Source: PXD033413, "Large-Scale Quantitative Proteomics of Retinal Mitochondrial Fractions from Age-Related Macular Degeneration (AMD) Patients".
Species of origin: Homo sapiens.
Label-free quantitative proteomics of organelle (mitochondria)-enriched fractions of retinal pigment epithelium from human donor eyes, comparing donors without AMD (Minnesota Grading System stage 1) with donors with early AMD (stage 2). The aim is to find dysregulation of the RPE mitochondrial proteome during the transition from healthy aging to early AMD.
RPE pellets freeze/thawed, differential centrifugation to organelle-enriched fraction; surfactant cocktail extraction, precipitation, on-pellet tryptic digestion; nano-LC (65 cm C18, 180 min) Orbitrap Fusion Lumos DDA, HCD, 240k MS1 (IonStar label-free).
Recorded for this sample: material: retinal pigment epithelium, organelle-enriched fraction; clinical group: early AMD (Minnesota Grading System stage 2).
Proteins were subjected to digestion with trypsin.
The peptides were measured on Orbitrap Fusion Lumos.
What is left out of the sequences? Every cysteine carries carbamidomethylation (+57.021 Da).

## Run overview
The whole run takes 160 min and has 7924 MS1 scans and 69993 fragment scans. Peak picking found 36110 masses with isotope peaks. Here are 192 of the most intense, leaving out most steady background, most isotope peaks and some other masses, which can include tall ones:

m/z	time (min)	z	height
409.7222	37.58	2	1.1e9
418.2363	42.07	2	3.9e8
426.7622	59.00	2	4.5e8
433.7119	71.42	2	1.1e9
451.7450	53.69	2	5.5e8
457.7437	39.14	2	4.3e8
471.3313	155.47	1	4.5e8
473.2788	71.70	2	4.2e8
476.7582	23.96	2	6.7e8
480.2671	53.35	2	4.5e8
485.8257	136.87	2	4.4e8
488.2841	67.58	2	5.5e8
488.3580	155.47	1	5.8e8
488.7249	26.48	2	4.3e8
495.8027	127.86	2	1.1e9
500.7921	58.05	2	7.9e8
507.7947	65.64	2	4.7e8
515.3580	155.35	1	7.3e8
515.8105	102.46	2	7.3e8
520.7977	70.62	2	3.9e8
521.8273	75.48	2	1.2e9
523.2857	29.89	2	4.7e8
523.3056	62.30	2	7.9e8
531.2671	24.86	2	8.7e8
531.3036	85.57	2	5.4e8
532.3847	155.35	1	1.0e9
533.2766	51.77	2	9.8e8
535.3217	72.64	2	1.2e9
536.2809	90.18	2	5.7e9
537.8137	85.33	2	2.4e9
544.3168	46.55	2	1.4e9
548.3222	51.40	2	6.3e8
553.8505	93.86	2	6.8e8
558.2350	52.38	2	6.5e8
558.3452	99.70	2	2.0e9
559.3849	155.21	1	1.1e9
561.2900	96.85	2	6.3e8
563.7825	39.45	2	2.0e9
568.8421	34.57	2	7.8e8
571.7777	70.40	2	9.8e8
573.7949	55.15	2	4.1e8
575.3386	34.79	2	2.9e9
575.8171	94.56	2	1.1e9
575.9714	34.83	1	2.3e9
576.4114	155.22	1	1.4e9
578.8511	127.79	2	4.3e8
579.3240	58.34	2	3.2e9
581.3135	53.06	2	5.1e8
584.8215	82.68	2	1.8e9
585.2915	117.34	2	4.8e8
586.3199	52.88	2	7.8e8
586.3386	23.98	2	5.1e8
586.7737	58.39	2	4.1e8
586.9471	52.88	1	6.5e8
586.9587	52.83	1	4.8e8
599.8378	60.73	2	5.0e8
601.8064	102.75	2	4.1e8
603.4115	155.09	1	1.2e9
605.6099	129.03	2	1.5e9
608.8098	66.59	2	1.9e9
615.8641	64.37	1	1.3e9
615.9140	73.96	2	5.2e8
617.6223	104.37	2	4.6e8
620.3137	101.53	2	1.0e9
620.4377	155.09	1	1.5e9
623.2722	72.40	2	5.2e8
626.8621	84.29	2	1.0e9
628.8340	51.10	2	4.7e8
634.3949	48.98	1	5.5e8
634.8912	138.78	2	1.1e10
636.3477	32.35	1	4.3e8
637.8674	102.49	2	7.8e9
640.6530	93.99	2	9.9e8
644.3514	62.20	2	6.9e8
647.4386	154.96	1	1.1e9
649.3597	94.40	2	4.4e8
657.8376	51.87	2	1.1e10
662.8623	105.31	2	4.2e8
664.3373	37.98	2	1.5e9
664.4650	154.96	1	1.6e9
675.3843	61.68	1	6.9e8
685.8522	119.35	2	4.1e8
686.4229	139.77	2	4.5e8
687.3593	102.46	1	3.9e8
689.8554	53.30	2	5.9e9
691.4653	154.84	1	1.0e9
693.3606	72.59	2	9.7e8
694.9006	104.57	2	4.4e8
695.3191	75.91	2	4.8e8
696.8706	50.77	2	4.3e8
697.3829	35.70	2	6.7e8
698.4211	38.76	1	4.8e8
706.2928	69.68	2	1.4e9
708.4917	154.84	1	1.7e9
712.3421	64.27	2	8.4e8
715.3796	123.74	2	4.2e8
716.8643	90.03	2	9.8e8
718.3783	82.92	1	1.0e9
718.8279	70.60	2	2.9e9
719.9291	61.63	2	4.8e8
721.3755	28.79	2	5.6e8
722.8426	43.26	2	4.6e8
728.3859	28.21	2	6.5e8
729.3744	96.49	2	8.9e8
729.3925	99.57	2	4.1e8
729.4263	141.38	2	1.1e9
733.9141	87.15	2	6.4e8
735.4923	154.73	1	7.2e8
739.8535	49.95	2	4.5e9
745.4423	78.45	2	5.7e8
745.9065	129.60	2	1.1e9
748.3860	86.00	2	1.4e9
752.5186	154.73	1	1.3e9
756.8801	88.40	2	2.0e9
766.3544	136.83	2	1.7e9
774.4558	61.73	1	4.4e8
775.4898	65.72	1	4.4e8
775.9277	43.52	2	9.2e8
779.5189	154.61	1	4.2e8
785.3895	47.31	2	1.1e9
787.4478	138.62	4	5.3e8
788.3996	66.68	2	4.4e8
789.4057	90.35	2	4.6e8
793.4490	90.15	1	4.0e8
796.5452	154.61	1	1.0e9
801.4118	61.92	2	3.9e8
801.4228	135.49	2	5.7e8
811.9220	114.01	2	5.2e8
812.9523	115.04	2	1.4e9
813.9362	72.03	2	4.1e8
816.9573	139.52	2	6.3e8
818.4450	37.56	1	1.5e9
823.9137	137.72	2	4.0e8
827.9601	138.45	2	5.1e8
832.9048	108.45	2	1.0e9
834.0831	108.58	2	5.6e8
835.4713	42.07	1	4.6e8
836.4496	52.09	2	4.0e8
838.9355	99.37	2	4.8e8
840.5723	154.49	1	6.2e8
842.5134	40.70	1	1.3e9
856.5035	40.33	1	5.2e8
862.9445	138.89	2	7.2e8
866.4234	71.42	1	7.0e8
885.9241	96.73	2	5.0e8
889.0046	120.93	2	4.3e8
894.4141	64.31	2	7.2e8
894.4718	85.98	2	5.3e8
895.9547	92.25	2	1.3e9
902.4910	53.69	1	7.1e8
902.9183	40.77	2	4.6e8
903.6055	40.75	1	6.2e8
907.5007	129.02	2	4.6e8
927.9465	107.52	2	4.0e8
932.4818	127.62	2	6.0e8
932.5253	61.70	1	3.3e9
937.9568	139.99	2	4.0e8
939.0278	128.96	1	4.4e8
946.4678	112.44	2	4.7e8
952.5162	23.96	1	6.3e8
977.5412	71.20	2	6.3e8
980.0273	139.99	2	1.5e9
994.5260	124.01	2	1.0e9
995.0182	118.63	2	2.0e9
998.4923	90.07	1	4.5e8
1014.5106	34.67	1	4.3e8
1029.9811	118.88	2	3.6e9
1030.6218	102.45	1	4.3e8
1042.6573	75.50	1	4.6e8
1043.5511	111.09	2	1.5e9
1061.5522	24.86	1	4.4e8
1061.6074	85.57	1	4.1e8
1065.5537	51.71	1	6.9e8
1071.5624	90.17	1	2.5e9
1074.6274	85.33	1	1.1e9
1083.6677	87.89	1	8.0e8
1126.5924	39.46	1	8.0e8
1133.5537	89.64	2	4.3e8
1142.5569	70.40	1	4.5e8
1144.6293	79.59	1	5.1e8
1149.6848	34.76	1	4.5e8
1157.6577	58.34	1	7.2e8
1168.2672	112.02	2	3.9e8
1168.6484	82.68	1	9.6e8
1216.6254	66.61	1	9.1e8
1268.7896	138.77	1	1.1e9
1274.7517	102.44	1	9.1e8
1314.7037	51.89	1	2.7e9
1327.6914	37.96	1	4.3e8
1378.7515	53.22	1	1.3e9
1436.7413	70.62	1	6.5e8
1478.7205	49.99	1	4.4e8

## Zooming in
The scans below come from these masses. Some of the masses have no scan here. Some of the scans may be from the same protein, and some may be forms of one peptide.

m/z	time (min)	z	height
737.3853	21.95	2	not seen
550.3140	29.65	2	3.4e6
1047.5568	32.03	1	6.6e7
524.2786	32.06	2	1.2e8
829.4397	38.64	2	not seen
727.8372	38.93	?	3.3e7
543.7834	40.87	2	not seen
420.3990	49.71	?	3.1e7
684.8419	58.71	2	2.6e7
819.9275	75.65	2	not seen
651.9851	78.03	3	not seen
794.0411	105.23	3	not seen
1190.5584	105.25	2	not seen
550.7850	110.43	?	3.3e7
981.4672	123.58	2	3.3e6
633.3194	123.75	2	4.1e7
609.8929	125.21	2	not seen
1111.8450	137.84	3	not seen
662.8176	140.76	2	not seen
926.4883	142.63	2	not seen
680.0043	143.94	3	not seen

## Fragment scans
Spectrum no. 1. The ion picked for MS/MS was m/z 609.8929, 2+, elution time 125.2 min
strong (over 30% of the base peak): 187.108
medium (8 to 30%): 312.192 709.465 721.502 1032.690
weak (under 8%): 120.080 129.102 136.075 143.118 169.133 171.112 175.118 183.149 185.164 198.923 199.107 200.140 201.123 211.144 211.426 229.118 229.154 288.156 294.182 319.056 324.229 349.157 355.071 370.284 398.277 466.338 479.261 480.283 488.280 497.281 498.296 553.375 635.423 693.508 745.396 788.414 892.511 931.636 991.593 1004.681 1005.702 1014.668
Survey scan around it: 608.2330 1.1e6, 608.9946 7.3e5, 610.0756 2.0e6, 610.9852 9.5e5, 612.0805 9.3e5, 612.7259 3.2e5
Best hit: KLGVPLLPLTPA
Confidence: medium, 70%
Other possibilities: anything else [very low, 30%]
Explained peaks: {"y2": 187.108, "y3": 288.156, "y5": 498.296, "b4": 398.277, "b7": 721.502, "b9": 931.636, "b10": 1032.690, "y5-H2O": 480.283, "b10-H2O": 1014.668, "a4": 370.284, "a7": 693.508, "internal LG-CO": 143.118, "internal LG": 171.112, "internal PL-CO": 183.149, "internal TP": 199.107, "internal PL": 211.144, "internal PLT-H2O": 294.182, "internal PLT": 312.192, "internal PLL": 324.229}

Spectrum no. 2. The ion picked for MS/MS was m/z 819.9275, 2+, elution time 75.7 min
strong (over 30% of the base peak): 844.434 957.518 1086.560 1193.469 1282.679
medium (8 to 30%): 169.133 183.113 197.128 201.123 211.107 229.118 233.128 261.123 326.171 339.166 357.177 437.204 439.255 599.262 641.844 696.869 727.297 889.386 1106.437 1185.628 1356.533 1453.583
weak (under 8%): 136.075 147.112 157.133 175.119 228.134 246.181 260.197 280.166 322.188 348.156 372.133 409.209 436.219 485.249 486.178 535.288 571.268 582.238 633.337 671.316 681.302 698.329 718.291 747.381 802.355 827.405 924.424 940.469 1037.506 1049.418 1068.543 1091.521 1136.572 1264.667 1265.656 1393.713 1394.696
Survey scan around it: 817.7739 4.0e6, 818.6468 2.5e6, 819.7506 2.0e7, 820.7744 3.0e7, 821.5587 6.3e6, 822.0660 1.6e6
Best hit: EVQPVELPNCNLVK
Confidence: high, 99%
Explained peaks: {"y1": 147.112, "y2": 246.181, "y5": 633.337, "y6": 747.381, "y7": 844.434, "y8": 957.518, "y9": 1086.560, "y10": 1185.628, "y11": 1282.679, "y11^2+": 641.844, "b2": 229.118, "b3": 357.177, "y7-NH3": 827.405, "y9-H2O": 1068.543, "y11-H2O": 1264.667, "y11-NH3": 1265.656, "y12-NH3": 1393.713, "y12-H2O^2+": 696.869, "b2-H2O": 211.107, "b3-H2O": 339.166, "b4-H2O": 436.219, "b4-NH3": 437.204, "b5-H2O": 535.288, "a2": 201.123, "internal PV-CO": 169.133, "internal PV": 197.128, "internal VQ": 228.134, "internal PVE": 326.171, "internal PNC": 372.133, "internal PVEL": 439.255, "internal PNCN": 486.178, "internal PNCNL": 599.262, "internal PNCNLV": 698.329}

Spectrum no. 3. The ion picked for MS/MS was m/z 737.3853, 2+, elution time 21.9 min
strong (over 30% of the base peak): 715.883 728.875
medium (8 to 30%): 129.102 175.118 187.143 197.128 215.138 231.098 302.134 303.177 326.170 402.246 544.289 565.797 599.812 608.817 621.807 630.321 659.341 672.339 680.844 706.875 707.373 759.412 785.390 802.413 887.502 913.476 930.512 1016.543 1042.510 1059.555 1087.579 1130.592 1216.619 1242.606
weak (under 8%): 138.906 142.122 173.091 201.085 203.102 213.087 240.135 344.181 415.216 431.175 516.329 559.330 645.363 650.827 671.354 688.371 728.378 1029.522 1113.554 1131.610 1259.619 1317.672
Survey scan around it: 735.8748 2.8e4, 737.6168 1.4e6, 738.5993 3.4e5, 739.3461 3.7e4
Best hit: ITEAEKNER[Deamidated]VQR
Confidence: fairly high, 90%
Explained peaks: {"y1": 175.118, "y2": 303.177, "y3": 402.246, "y4": 559.330, "y5": 688.371, "y6": 802.413, "y7": 930.512, "y8": 1059.555, "y9": 1130.592, "y9^2+": 565.797, "y10": 1259.619, "y10^2+": 630.321, "y11^2+": 680.844, "b2": 215.138, "b3": 344.181, "b4": 415.216, "y5-NH3": 671.354, "y6-NH3": 785.390, "y7-NH3": 913.476, "y9-NH3": 1113.554, "y10-NH3": 1242.606, "y10-NH3^2+": 621.807, "y11-NH3^2+": 672.339, "b2-H2O": 197.128, "b3-H2O": 326.170, "a2": 187.143, "parent-H2O^2+": 728.378, "parent-NH3^2+": 728.875, "internal EA-CO": 173.091, "internal EA": 201.085, "internal TE-CO": 203.102, "internal TE-H2O": 213.087, "internal TE": 231.098, "internal TEA": 302.134, "internal TEAE": 431.175}

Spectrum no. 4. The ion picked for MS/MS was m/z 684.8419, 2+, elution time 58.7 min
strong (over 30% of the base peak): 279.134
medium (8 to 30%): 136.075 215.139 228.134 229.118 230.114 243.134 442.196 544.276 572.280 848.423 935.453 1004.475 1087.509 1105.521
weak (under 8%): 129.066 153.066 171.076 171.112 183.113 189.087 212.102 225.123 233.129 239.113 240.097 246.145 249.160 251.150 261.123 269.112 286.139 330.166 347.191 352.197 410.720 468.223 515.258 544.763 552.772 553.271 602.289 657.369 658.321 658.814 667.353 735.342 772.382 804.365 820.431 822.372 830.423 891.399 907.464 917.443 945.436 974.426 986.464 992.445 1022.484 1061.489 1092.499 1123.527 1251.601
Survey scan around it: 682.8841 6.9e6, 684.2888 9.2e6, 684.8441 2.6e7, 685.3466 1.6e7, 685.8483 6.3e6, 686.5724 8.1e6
Best hit: LGYTHLYSSTQV
Confidence: high, 99%
Explained peaks: {"y2": 246.145, "y3": 347.191, "b2": 171.112, "b5": 572.280, "b7": 848.423, "b8": 935.453, "b9": 1022.484, "b10": 1123.527, "b11": 1251.601, "y2-H2O": 228.134, "y2-NH3": 229.118, "y3-NH3": 330.166, "b6-H2O": 667.353, "b7-H2O": 830.423, "b8-H2O": 917.443, "b9-H2O": 1004.475, "b10-H2O": 1105.521, "b10-H2O^2+": 553.271, "a7": 820.431, "a8": 907.464, "internal THL": 352.197, "internal YTHL": 515.258, "immonium Y": 136.075}

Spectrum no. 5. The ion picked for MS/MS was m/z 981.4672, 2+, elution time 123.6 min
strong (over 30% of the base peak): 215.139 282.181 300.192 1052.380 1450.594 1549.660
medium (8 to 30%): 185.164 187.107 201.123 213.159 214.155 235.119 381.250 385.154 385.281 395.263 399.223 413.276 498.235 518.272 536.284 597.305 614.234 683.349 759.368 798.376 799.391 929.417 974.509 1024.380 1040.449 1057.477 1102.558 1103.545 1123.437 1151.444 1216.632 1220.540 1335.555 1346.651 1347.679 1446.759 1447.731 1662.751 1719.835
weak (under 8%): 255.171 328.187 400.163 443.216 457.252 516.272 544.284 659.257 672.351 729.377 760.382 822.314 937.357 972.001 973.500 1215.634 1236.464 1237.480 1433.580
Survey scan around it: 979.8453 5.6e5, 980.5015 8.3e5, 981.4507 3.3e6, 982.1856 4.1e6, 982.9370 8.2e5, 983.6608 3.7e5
Best hit: LSVLVDDYQMDFHPSPV
Confidence: high, 99%
Explained peaks: {"y2": 215.139, "y4": 399.223, "y5": 536.284, "y6": 683.349, "y7": 798.376, "y8": 929.417, "y9": 1057.477, "y10": 1220.540, "y11": 1335.555, "y12": 1450.594, "y13": 1549.660, "y14": 1662.751, "b2": 201.123, "b3": 300.192, "b4": 413.276, "y5-H2O": 518.272, "y9-NH3": 1040.449, "b3-H2O": 282.181, "b4-H2O": 395.263, "a4": 385.281, "internal VL-CO": 185.164, "internal SV": 187.107, "internal VL": 213.159, "internal HP": 235.119, "internal LVD": 328.187, "internal DFH": 400.163, "internal LVDD": 443.216}

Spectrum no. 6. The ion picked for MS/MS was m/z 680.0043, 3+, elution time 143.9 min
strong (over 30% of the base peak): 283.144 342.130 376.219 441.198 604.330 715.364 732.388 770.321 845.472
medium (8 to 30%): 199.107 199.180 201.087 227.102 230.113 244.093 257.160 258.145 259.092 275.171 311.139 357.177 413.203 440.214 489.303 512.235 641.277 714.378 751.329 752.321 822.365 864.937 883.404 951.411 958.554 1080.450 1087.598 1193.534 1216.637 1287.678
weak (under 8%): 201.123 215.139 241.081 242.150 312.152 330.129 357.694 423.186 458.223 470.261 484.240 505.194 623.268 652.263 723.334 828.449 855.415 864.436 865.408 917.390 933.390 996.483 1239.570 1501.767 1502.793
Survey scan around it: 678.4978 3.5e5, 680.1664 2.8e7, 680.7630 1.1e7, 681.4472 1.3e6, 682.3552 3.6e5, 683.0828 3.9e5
Best hit: FYPEDVAEELIQDITQK
Confidence: high, 99%
Explained peaks: {"y2": 275.171, "y3": 376.219, "y4": 489.303, "y5": 604.330, "y6": 732.388, "y7": 845.472, "y8": 958.554, "y9": 1087.598, "y10": 1216.637, "y11": 1287.678, "y13": 1501.767, "y15^2+": 864.436, "b2": 311.139, "b5": 652.263, "b6": 751.329, "b7": 822.365, "b8": 951.411, "b9": 1080.450, "b10": 1193.534, "y2-H2O": 257.160, "y2-NH3": 258.145, "y6-H2O": 714.378, "y6-NH3": 715.364, "y6-H2O^2+": 357.694, "y7-NH3": 828.449, "b8-H2O": 933.390, "a2": 283.144, "a6": 723.334, "internal PE-CO": 199.107, "internal AE": 201.087, "internal IT": 215.139, "internal PE": 227.102, "internal TQ": 230.113, "internal EE-H2O": 241.081, "internal IQ": 242.150, "internal QD": 244.093, "internal EE": 259.092, "internal AEE": 330.129, "internal PED": 342.130, "internal IQD": 357.177, "internal PEDV": 441.198, "internal QDIT": 458.223, "internal LIQD": 470.261, "internal YPED": 505.194, "internal PEDVA": 512.235, "internal PEDVAE": 641.277, "y15^2+ M+1": 864.937}

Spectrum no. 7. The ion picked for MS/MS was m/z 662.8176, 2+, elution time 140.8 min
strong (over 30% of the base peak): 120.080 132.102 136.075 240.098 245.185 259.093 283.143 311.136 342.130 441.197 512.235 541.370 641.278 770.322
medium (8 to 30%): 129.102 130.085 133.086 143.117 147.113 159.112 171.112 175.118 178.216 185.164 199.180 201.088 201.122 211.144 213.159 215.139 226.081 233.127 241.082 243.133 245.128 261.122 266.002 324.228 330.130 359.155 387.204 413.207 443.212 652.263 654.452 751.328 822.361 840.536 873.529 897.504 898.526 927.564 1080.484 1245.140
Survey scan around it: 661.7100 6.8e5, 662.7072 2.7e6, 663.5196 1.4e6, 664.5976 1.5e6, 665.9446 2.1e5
Compared with scan 6, the neutral mass is about 713.37 Da lighter. The peaks in common include that scan's b2, b5, b6 and b7. Shifted by that mass: that scan's y7 to 132.102 (y1 here), y8 to 245.185 (y2 here).
Best hit: FYPEDVAEELI
Confidence: high, 99%
Explained peaks: {"y1": 132.102, "y2": 245.185, "b2": 311.136, "b5": 652.263, "b6": 751.328, "b7": 822.361, "a2": 283.143, "internal AEE": 330.130, "internal PED": 342.130, "internal PEDV": 441.197, "internal AEEL": 443.212, "internal PEDVA": 512.235, "internal PEDVAE": 641.278, "immonium F": 120.080, "immonium Y": 136.075}

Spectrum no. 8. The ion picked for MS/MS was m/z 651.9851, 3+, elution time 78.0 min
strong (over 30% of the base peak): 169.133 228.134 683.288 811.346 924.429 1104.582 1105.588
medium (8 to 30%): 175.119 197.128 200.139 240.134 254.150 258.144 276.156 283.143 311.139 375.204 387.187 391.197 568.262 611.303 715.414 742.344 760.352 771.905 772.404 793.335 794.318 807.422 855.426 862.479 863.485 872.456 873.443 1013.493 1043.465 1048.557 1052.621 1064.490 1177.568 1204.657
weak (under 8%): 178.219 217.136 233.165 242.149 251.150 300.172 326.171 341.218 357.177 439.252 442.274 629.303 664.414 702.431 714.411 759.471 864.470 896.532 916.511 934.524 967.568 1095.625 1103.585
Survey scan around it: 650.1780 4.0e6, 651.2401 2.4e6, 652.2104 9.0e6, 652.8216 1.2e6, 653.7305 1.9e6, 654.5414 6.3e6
Best hit: EKEELMLRLQ[Deamidated]DYEEK
Confidence: medium, 80%
Other possibilities: EKEELMLRLQDYEEK picked at isotope +1 [very low, 10%]
Explained peaks for the leading candidate: {"y2": 276.156, "y4": 568.262, "y5": 683.288, "b2": 258.144, "b3": 387.187, "b6": 760.352, "b7": 873.443, "y6-H2O": 794.318, "y8-NH3": 1064.490, "y9-NH3": 1177.568, "b2-H2O": 240.134, "b5-H2O": 611.303, "b6-H2O": 742.344, "b7-H2O": 855.426}

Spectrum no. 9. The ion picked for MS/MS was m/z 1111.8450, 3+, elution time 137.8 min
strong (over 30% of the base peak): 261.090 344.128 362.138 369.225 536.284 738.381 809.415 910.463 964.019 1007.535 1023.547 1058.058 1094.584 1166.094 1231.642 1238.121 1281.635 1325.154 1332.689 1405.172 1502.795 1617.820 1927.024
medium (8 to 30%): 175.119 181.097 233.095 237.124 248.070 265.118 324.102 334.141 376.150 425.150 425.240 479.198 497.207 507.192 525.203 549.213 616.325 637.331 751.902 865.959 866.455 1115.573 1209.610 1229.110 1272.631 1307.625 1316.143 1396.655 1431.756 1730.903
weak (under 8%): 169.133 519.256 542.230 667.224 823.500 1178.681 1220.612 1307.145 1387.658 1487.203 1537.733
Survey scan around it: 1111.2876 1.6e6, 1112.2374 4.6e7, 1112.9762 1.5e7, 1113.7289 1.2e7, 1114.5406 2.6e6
Best hit: METYCSSGSTDTSPVIDAVTHALTATTPYTR
Confidence: high, 99%
Explained peaks: {"y1": 175.119, "y4": 536.284, "y5": 637.331, "y6": 738.381, "y7": 809.415, "y8": 910.463, "y9": 1023.547, "y10": 1094.584, "y11": 1231.642, "y11^2+": 616.325, "y12": 1332.689, "y13": 1431.756, "y14": 1502.795, "y14^2+": 751.902, "y15": 1617.820, "y16": 1730.903, "y16^2+": 865.959, "y18": 1927.024, "y18^2+": 964.019, "y19^2+": 1007.535, "y20^2+": 1058.058, "y21^2+": 1115.573, "y22^2+": 1166.094, "y23^2+": 1209.610, "y24^2+": 1238.121, "y25^2+": 1281.635, "y26^2+": 1325.154, "y27^2+": 1405.172, "b2": 261.090, "b3": 362.138, "b4": 525.203, "y4-NH3": 519.256, "y24-H2O^2+": 1229.110, "y25-H2O^2+": 1272.631, "y26-H2O^2+": 1316.143, "y27-NH3^2+": 1396.655, "b3-H2O": 344.128, "b4-H2O": 507.192, "b5-H2O": 667.224, "a2": 233.095, "a3": 334.141, "a4": 497.207, "internal TY-CO": 237.124, "internal CS": 248.070, "internal TY": 265.118, "internal YC": 324.102, "internal TYC": 425.150, "internal PVID": 425.240, "y16^2+ M+1": 866.455}

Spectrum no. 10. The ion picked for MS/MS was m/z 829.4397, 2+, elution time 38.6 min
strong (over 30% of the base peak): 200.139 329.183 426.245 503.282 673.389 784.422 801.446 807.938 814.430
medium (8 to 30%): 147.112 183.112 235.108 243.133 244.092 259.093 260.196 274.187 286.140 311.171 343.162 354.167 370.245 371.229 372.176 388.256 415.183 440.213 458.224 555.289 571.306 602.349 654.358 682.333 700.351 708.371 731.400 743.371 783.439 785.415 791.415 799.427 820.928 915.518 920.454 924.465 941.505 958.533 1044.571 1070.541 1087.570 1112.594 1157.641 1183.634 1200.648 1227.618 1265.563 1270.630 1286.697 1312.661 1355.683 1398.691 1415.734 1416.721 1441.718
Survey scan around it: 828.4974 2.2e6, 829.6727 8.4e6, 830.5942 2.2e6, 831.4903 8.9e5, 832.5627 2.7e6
Best hit: AKEELER[Deamidated]QAVDQIK
Confidence: fairly high, 90%
Explained peaks: {"y1": 147.112, "y2": 260.196, "y3": 388.256, "y4": 503.282, "y5": 602.349, "y6": 673.389, "y7": 801.446, "y8": 958.533, "y9": 1087.570, "y10": 1200.648, "b2": 200.139, "b3": 329.183, "b4": 458.224, "b5": 571.306, "b6": 700.351, "b11": 1270.630, "b12": 1398.691, "y3-H2O": 370.245, "y3-NH3": 371.229, "y7-H2O": 783.439, "y7-NH3": 784.422, "y8-NH3": 941.505, "y9-NH3": 1070.541, "y10-NH3": 1183.634, "y11-NH3": 1312.661, "y12-NH3": 1441.718, "y13-NH3^2+": 785.415, "b2-NH3": 183.112, "b3-H2O": 311.171, "b4-H2O": 440.213, "b6-H2O": 682.333, "parent-NH3^2+": 820.928, "internal EL": 243.133, "internal DQ": 244.092, "internal EE": 259.093, "internal AVD": 286.140, "internal VDQ": 343.162, "internal EEL-H2O": 354.167, "internal EEL": 372.176}

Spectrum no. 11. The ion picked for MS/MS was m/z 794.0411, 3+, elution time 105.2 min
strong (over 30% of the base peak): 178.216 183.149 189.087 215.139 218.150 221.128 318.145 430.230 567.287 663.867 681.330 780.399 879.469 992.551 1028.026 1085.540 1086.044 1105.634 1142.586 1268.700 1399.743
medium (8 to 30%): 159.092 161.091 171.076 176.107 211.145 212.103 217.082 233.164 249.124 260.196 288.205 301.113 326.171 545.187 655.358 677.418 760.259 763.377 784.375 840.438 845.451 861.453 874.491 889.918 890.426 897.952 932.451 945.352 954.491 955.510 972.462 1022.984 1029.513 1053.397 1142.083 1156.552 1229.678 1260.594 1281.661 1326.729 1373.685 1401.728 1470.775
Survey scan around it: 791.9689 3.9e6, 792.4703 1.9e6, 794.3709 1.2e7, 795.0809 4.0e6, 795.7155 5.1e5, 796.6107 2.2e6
Best hit: STFTDEDNAMYLLVVNHPDAK
Confidence: high, 99%
Explained peaks: {"y2": 218.150, "y4": 430.230, "y5": 567.287, "y6": 681.330, "y7": 780.399, "y8": 879.469, "y9": 992.551, "y10": 1105.634, "y11": 1268.700, "y12": 1399.743, "y13": 1470.775, "y17^2+": 972.462, "y18^2+": 1022.984, "b2": 189.087, "y7-NH3": 763.377, "y8-H2O": 861.453, "b2-H2O": 171.076, "b3-H2O": 318.145, "a2": 161.091, "internal TD": 217.082, "internal TF-CO": 221.128, "internal TF": 249.124, "internal DNA": 301.113}

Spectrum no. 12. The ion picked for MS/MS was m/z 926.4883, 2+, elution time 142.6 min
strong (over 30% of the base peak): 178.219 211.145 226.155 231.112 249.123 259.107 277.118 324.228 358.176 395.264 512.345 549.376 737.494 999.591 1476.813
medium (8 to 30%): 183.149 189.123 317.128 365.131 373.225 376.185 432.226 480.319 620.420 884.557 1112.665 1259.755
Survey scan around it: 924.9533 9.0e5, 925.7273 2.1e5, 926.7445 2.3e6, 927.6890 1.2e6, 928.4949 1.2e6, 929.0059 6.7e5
Best hit: EFVGCFIDFPKPLIAV
Confidence: high, 99%
Explained peaks: {"y2": 189.123, "y5": 512.345, "y7": 737.494, "y8": 884.557, "y9": 999.591, "y10": 1112.665, "y11": 1259.755, "y13": 1476.813, "b2": 277.118, "b3": 376.185, "b2-H2O": 259.107, "b3-H2O": 358.176, "a2": 249.123, "internal PL-CO": 183.149, "internal PL": 211.145, "internal PK": 226.155, "internal VGC": 317.128, "internal PLI": 324.228, "internal FPK": 373.225, "internal PLIA": 395.264, "internal PKPLI": 549.376}

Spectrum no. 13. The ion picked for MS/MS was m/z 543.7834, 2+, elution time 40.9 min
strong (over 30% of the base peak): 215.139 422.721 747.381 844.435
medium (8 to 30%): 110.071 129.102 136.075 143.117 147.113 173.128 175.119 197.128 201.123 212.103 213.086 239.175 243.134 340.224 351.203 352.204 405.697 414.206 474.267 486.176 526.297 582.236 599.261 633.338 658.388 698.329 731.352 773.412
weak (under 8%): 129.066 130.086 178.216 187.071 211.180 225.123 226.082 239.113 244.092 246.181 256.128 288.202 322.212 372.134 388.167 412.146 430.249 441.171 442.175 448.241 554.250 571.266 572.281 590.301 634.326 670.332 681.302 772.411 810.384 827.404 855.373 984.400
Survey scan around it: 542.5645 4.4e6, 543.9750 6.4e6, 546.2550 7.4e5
Against scan 2, this peptide measures about 552.29 Da lighter. Shared peaks include that scan's y1, y2, y5, y6 and y7.
Best hit: ELPNCNLVK
Confidence: high, 99%
Explained peaks: {"y1": 147.113, "y2": 246.181, "y5": 633.338, "y6": 747.381, "y7": 844.435, "y7^2+": 422.721, "b2": 243.134, "y1-H2O": 129.102, "y1-NH3": 130.086, "y7-NH3": 827.404, "y7-NH3^2+": 414.206, "b2-H2O": 225.123, "a2": 215.139, "internal PN": 212.103, "internal PNC": 372.134, "internal CNL": 388.167, "internal PNCN": 486.176, "internal PNCNL": 599.261, "internal PNCNLV": 698.329}

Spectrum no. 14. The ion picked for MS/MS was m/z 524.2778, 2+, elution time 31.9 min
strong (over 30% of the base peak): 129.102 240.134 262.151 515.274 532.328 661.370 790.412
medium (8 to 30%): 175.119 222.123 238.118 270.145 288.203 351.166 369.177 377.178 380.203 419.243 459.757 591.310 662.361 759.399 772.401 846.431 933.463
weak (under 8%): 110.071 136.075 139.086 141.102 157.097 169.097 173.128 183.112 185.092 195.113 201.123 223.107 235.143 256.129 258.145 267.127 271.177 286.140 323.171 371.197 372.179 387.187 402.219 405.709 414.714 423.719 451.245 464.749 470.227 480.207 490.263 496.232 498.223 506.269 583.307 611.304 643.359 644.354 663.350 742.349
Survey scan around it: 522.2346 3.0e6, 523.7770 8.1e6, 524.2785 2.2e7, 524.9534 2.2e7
Best hit: EKEELMLR
Confidence: high, 99%
Explained peaks: {"y1": 175.119, "y2": 288.203, "y3": 419.243, "y4": 532.328, "y5": 661.370, "y6": 790.412, "y7^2+": 459.757, "b2": 258.145, "b3": 387.187, "y2-NH3": 271.177, "y3-NH3": 402.219, "y5-H2O": 643.359, "y6-H2O": 772.401, "y7-NH3^2+": 451.245, "b2-H2O": 240.134, "b3-H2O": 369.177, "b4-H2O": 498.223, "b5-H2O": 611.304, "b6-H2O": 742.349, "parent-H2O^2+": 515.274, "internal EEL": 372.179}

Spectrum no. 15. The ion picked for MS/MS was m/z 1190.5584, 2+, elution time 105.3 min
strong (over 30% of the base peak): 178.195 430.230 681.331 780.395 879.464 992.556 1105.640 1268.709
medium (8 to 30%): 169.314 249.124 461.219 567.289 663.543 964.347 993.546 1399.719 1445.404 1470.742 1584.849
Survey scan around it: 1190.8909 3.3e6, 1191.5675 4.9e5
Same neutral mass as scan 11, in a different charge state and at about the same time. Recurring here: scan 11's y5, y6, y7, y8, y9, y10, y11 and y12.
Best hit: STFTDEDNAMYLLVVNHPDAK
Confidence: high, 99%
Explained peaks: {"y4": 430.230, "y5": 567.289, "y6": 681.331, "y7": 780.395, "y8": 879.464, "y9": 992.556, "y10": 1105.640, "y11": 1268.709, "y12": 1399.719, "y14": 1584.849, "b9-NH3": 964.347, "internal TF": 249.124}

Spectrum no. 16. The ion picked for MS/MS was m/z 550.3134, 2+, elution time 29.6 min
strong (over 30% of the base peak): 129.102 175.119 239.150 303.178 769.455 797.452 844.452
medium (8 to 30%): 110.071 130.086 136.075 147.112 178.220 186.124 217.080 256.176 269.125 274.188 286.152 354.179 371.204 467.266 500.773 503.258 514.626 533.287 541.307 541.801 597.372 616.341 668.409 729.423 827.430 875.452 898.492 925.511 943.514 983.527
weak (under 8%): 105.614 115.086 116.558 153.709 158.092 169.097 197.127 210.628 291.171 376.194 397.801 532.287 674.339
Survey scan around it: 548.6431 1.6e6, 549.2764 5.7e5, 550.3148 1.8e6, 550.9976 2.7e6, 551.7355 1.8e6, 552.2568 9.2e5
Best hit: VRDLLAEQR
Confidence: high, 99%
Explained peaks: {"y1": 175.119, "y2": 303.178, "y4": 503.258, "y5": 616.341, "y6": 729.423, "y7": 844.452, "b2": 256.176, "b3": 371.204, "b5": 597.372, "b6": 668.409, "b7": 797.452, "b8": 925.511, "y1-NH3": 158.092, "y2-NH3": 286.152, "y7-NH3": 827.430, "y8-NH3": 983.527, "b2-NH3": 239.150, "b3-NH3": 354.179, "b4-NH3": 467.266, "a7": 769.455, "parent-H2O^2+": 541.307, "parent-NH3^2+": 541.801}

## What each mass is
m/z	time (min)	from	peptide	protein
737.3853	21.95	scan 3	ITEAEKNER[Deamidated]VQR	EZR
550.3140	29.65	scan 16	VRDLLAEQR	THEM6
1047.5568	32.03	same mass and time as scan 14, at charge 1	EKEELMLR	EZR
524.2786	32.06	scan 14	EKEELMLR	EZR
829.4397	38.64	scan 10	AKEELER[Deamidated]QAVDQIK	EZR
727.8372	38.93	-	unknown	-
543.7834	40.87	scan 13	ELPNCNLVK	PON1
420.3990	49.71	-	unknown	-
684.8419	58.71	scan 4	LGYTHLYSSTQV	DDOST
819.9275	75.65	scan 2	EVQPVELPNCNLVK	PON1
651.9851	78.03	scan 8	EKEELMLRLQ[Deamidated]DYEEK (uncertain)	EZR
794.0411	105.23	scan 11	STFTDEDNAMYLLVVNHPDAK	PON1
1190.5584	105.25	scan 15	STFTDEDNAMYLLVVNHPDAK	PON1
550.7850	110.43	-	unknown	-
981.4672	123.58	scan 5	LSVLVDDYQMDFHPSPV	MFN2
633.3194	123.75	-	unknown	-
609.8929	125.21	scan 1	KLGVPLLPLTPA (uncertain)	ACSF3, if the peptide is right
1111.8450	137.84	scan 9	METYCSSGSTDTSPVIDAVTHALTATTPYTR	BDH1
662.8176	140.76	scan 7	FYPEDVAEELI	EZR
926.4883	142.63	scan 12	EFVGCFIDFPKPLIAV	ECI2
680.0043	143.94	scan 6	FYPEDVAEELIQDITQK	EZR

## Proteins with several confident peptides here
- Scans 2, 11, 13 and 15: 3 peptides of Serum paraoxonase/arylesterase 1 (PON1, P27169). These scans cover residues 33-46 and 118-138 of its 355 residues.
- Scans 3, 6, 7, 8, 10 and 14: 6 peptides of Ezrin (EZR, P15311). These scans cover residues 84-100, 343-357, 399-412 and 518-529 of its 586 residues.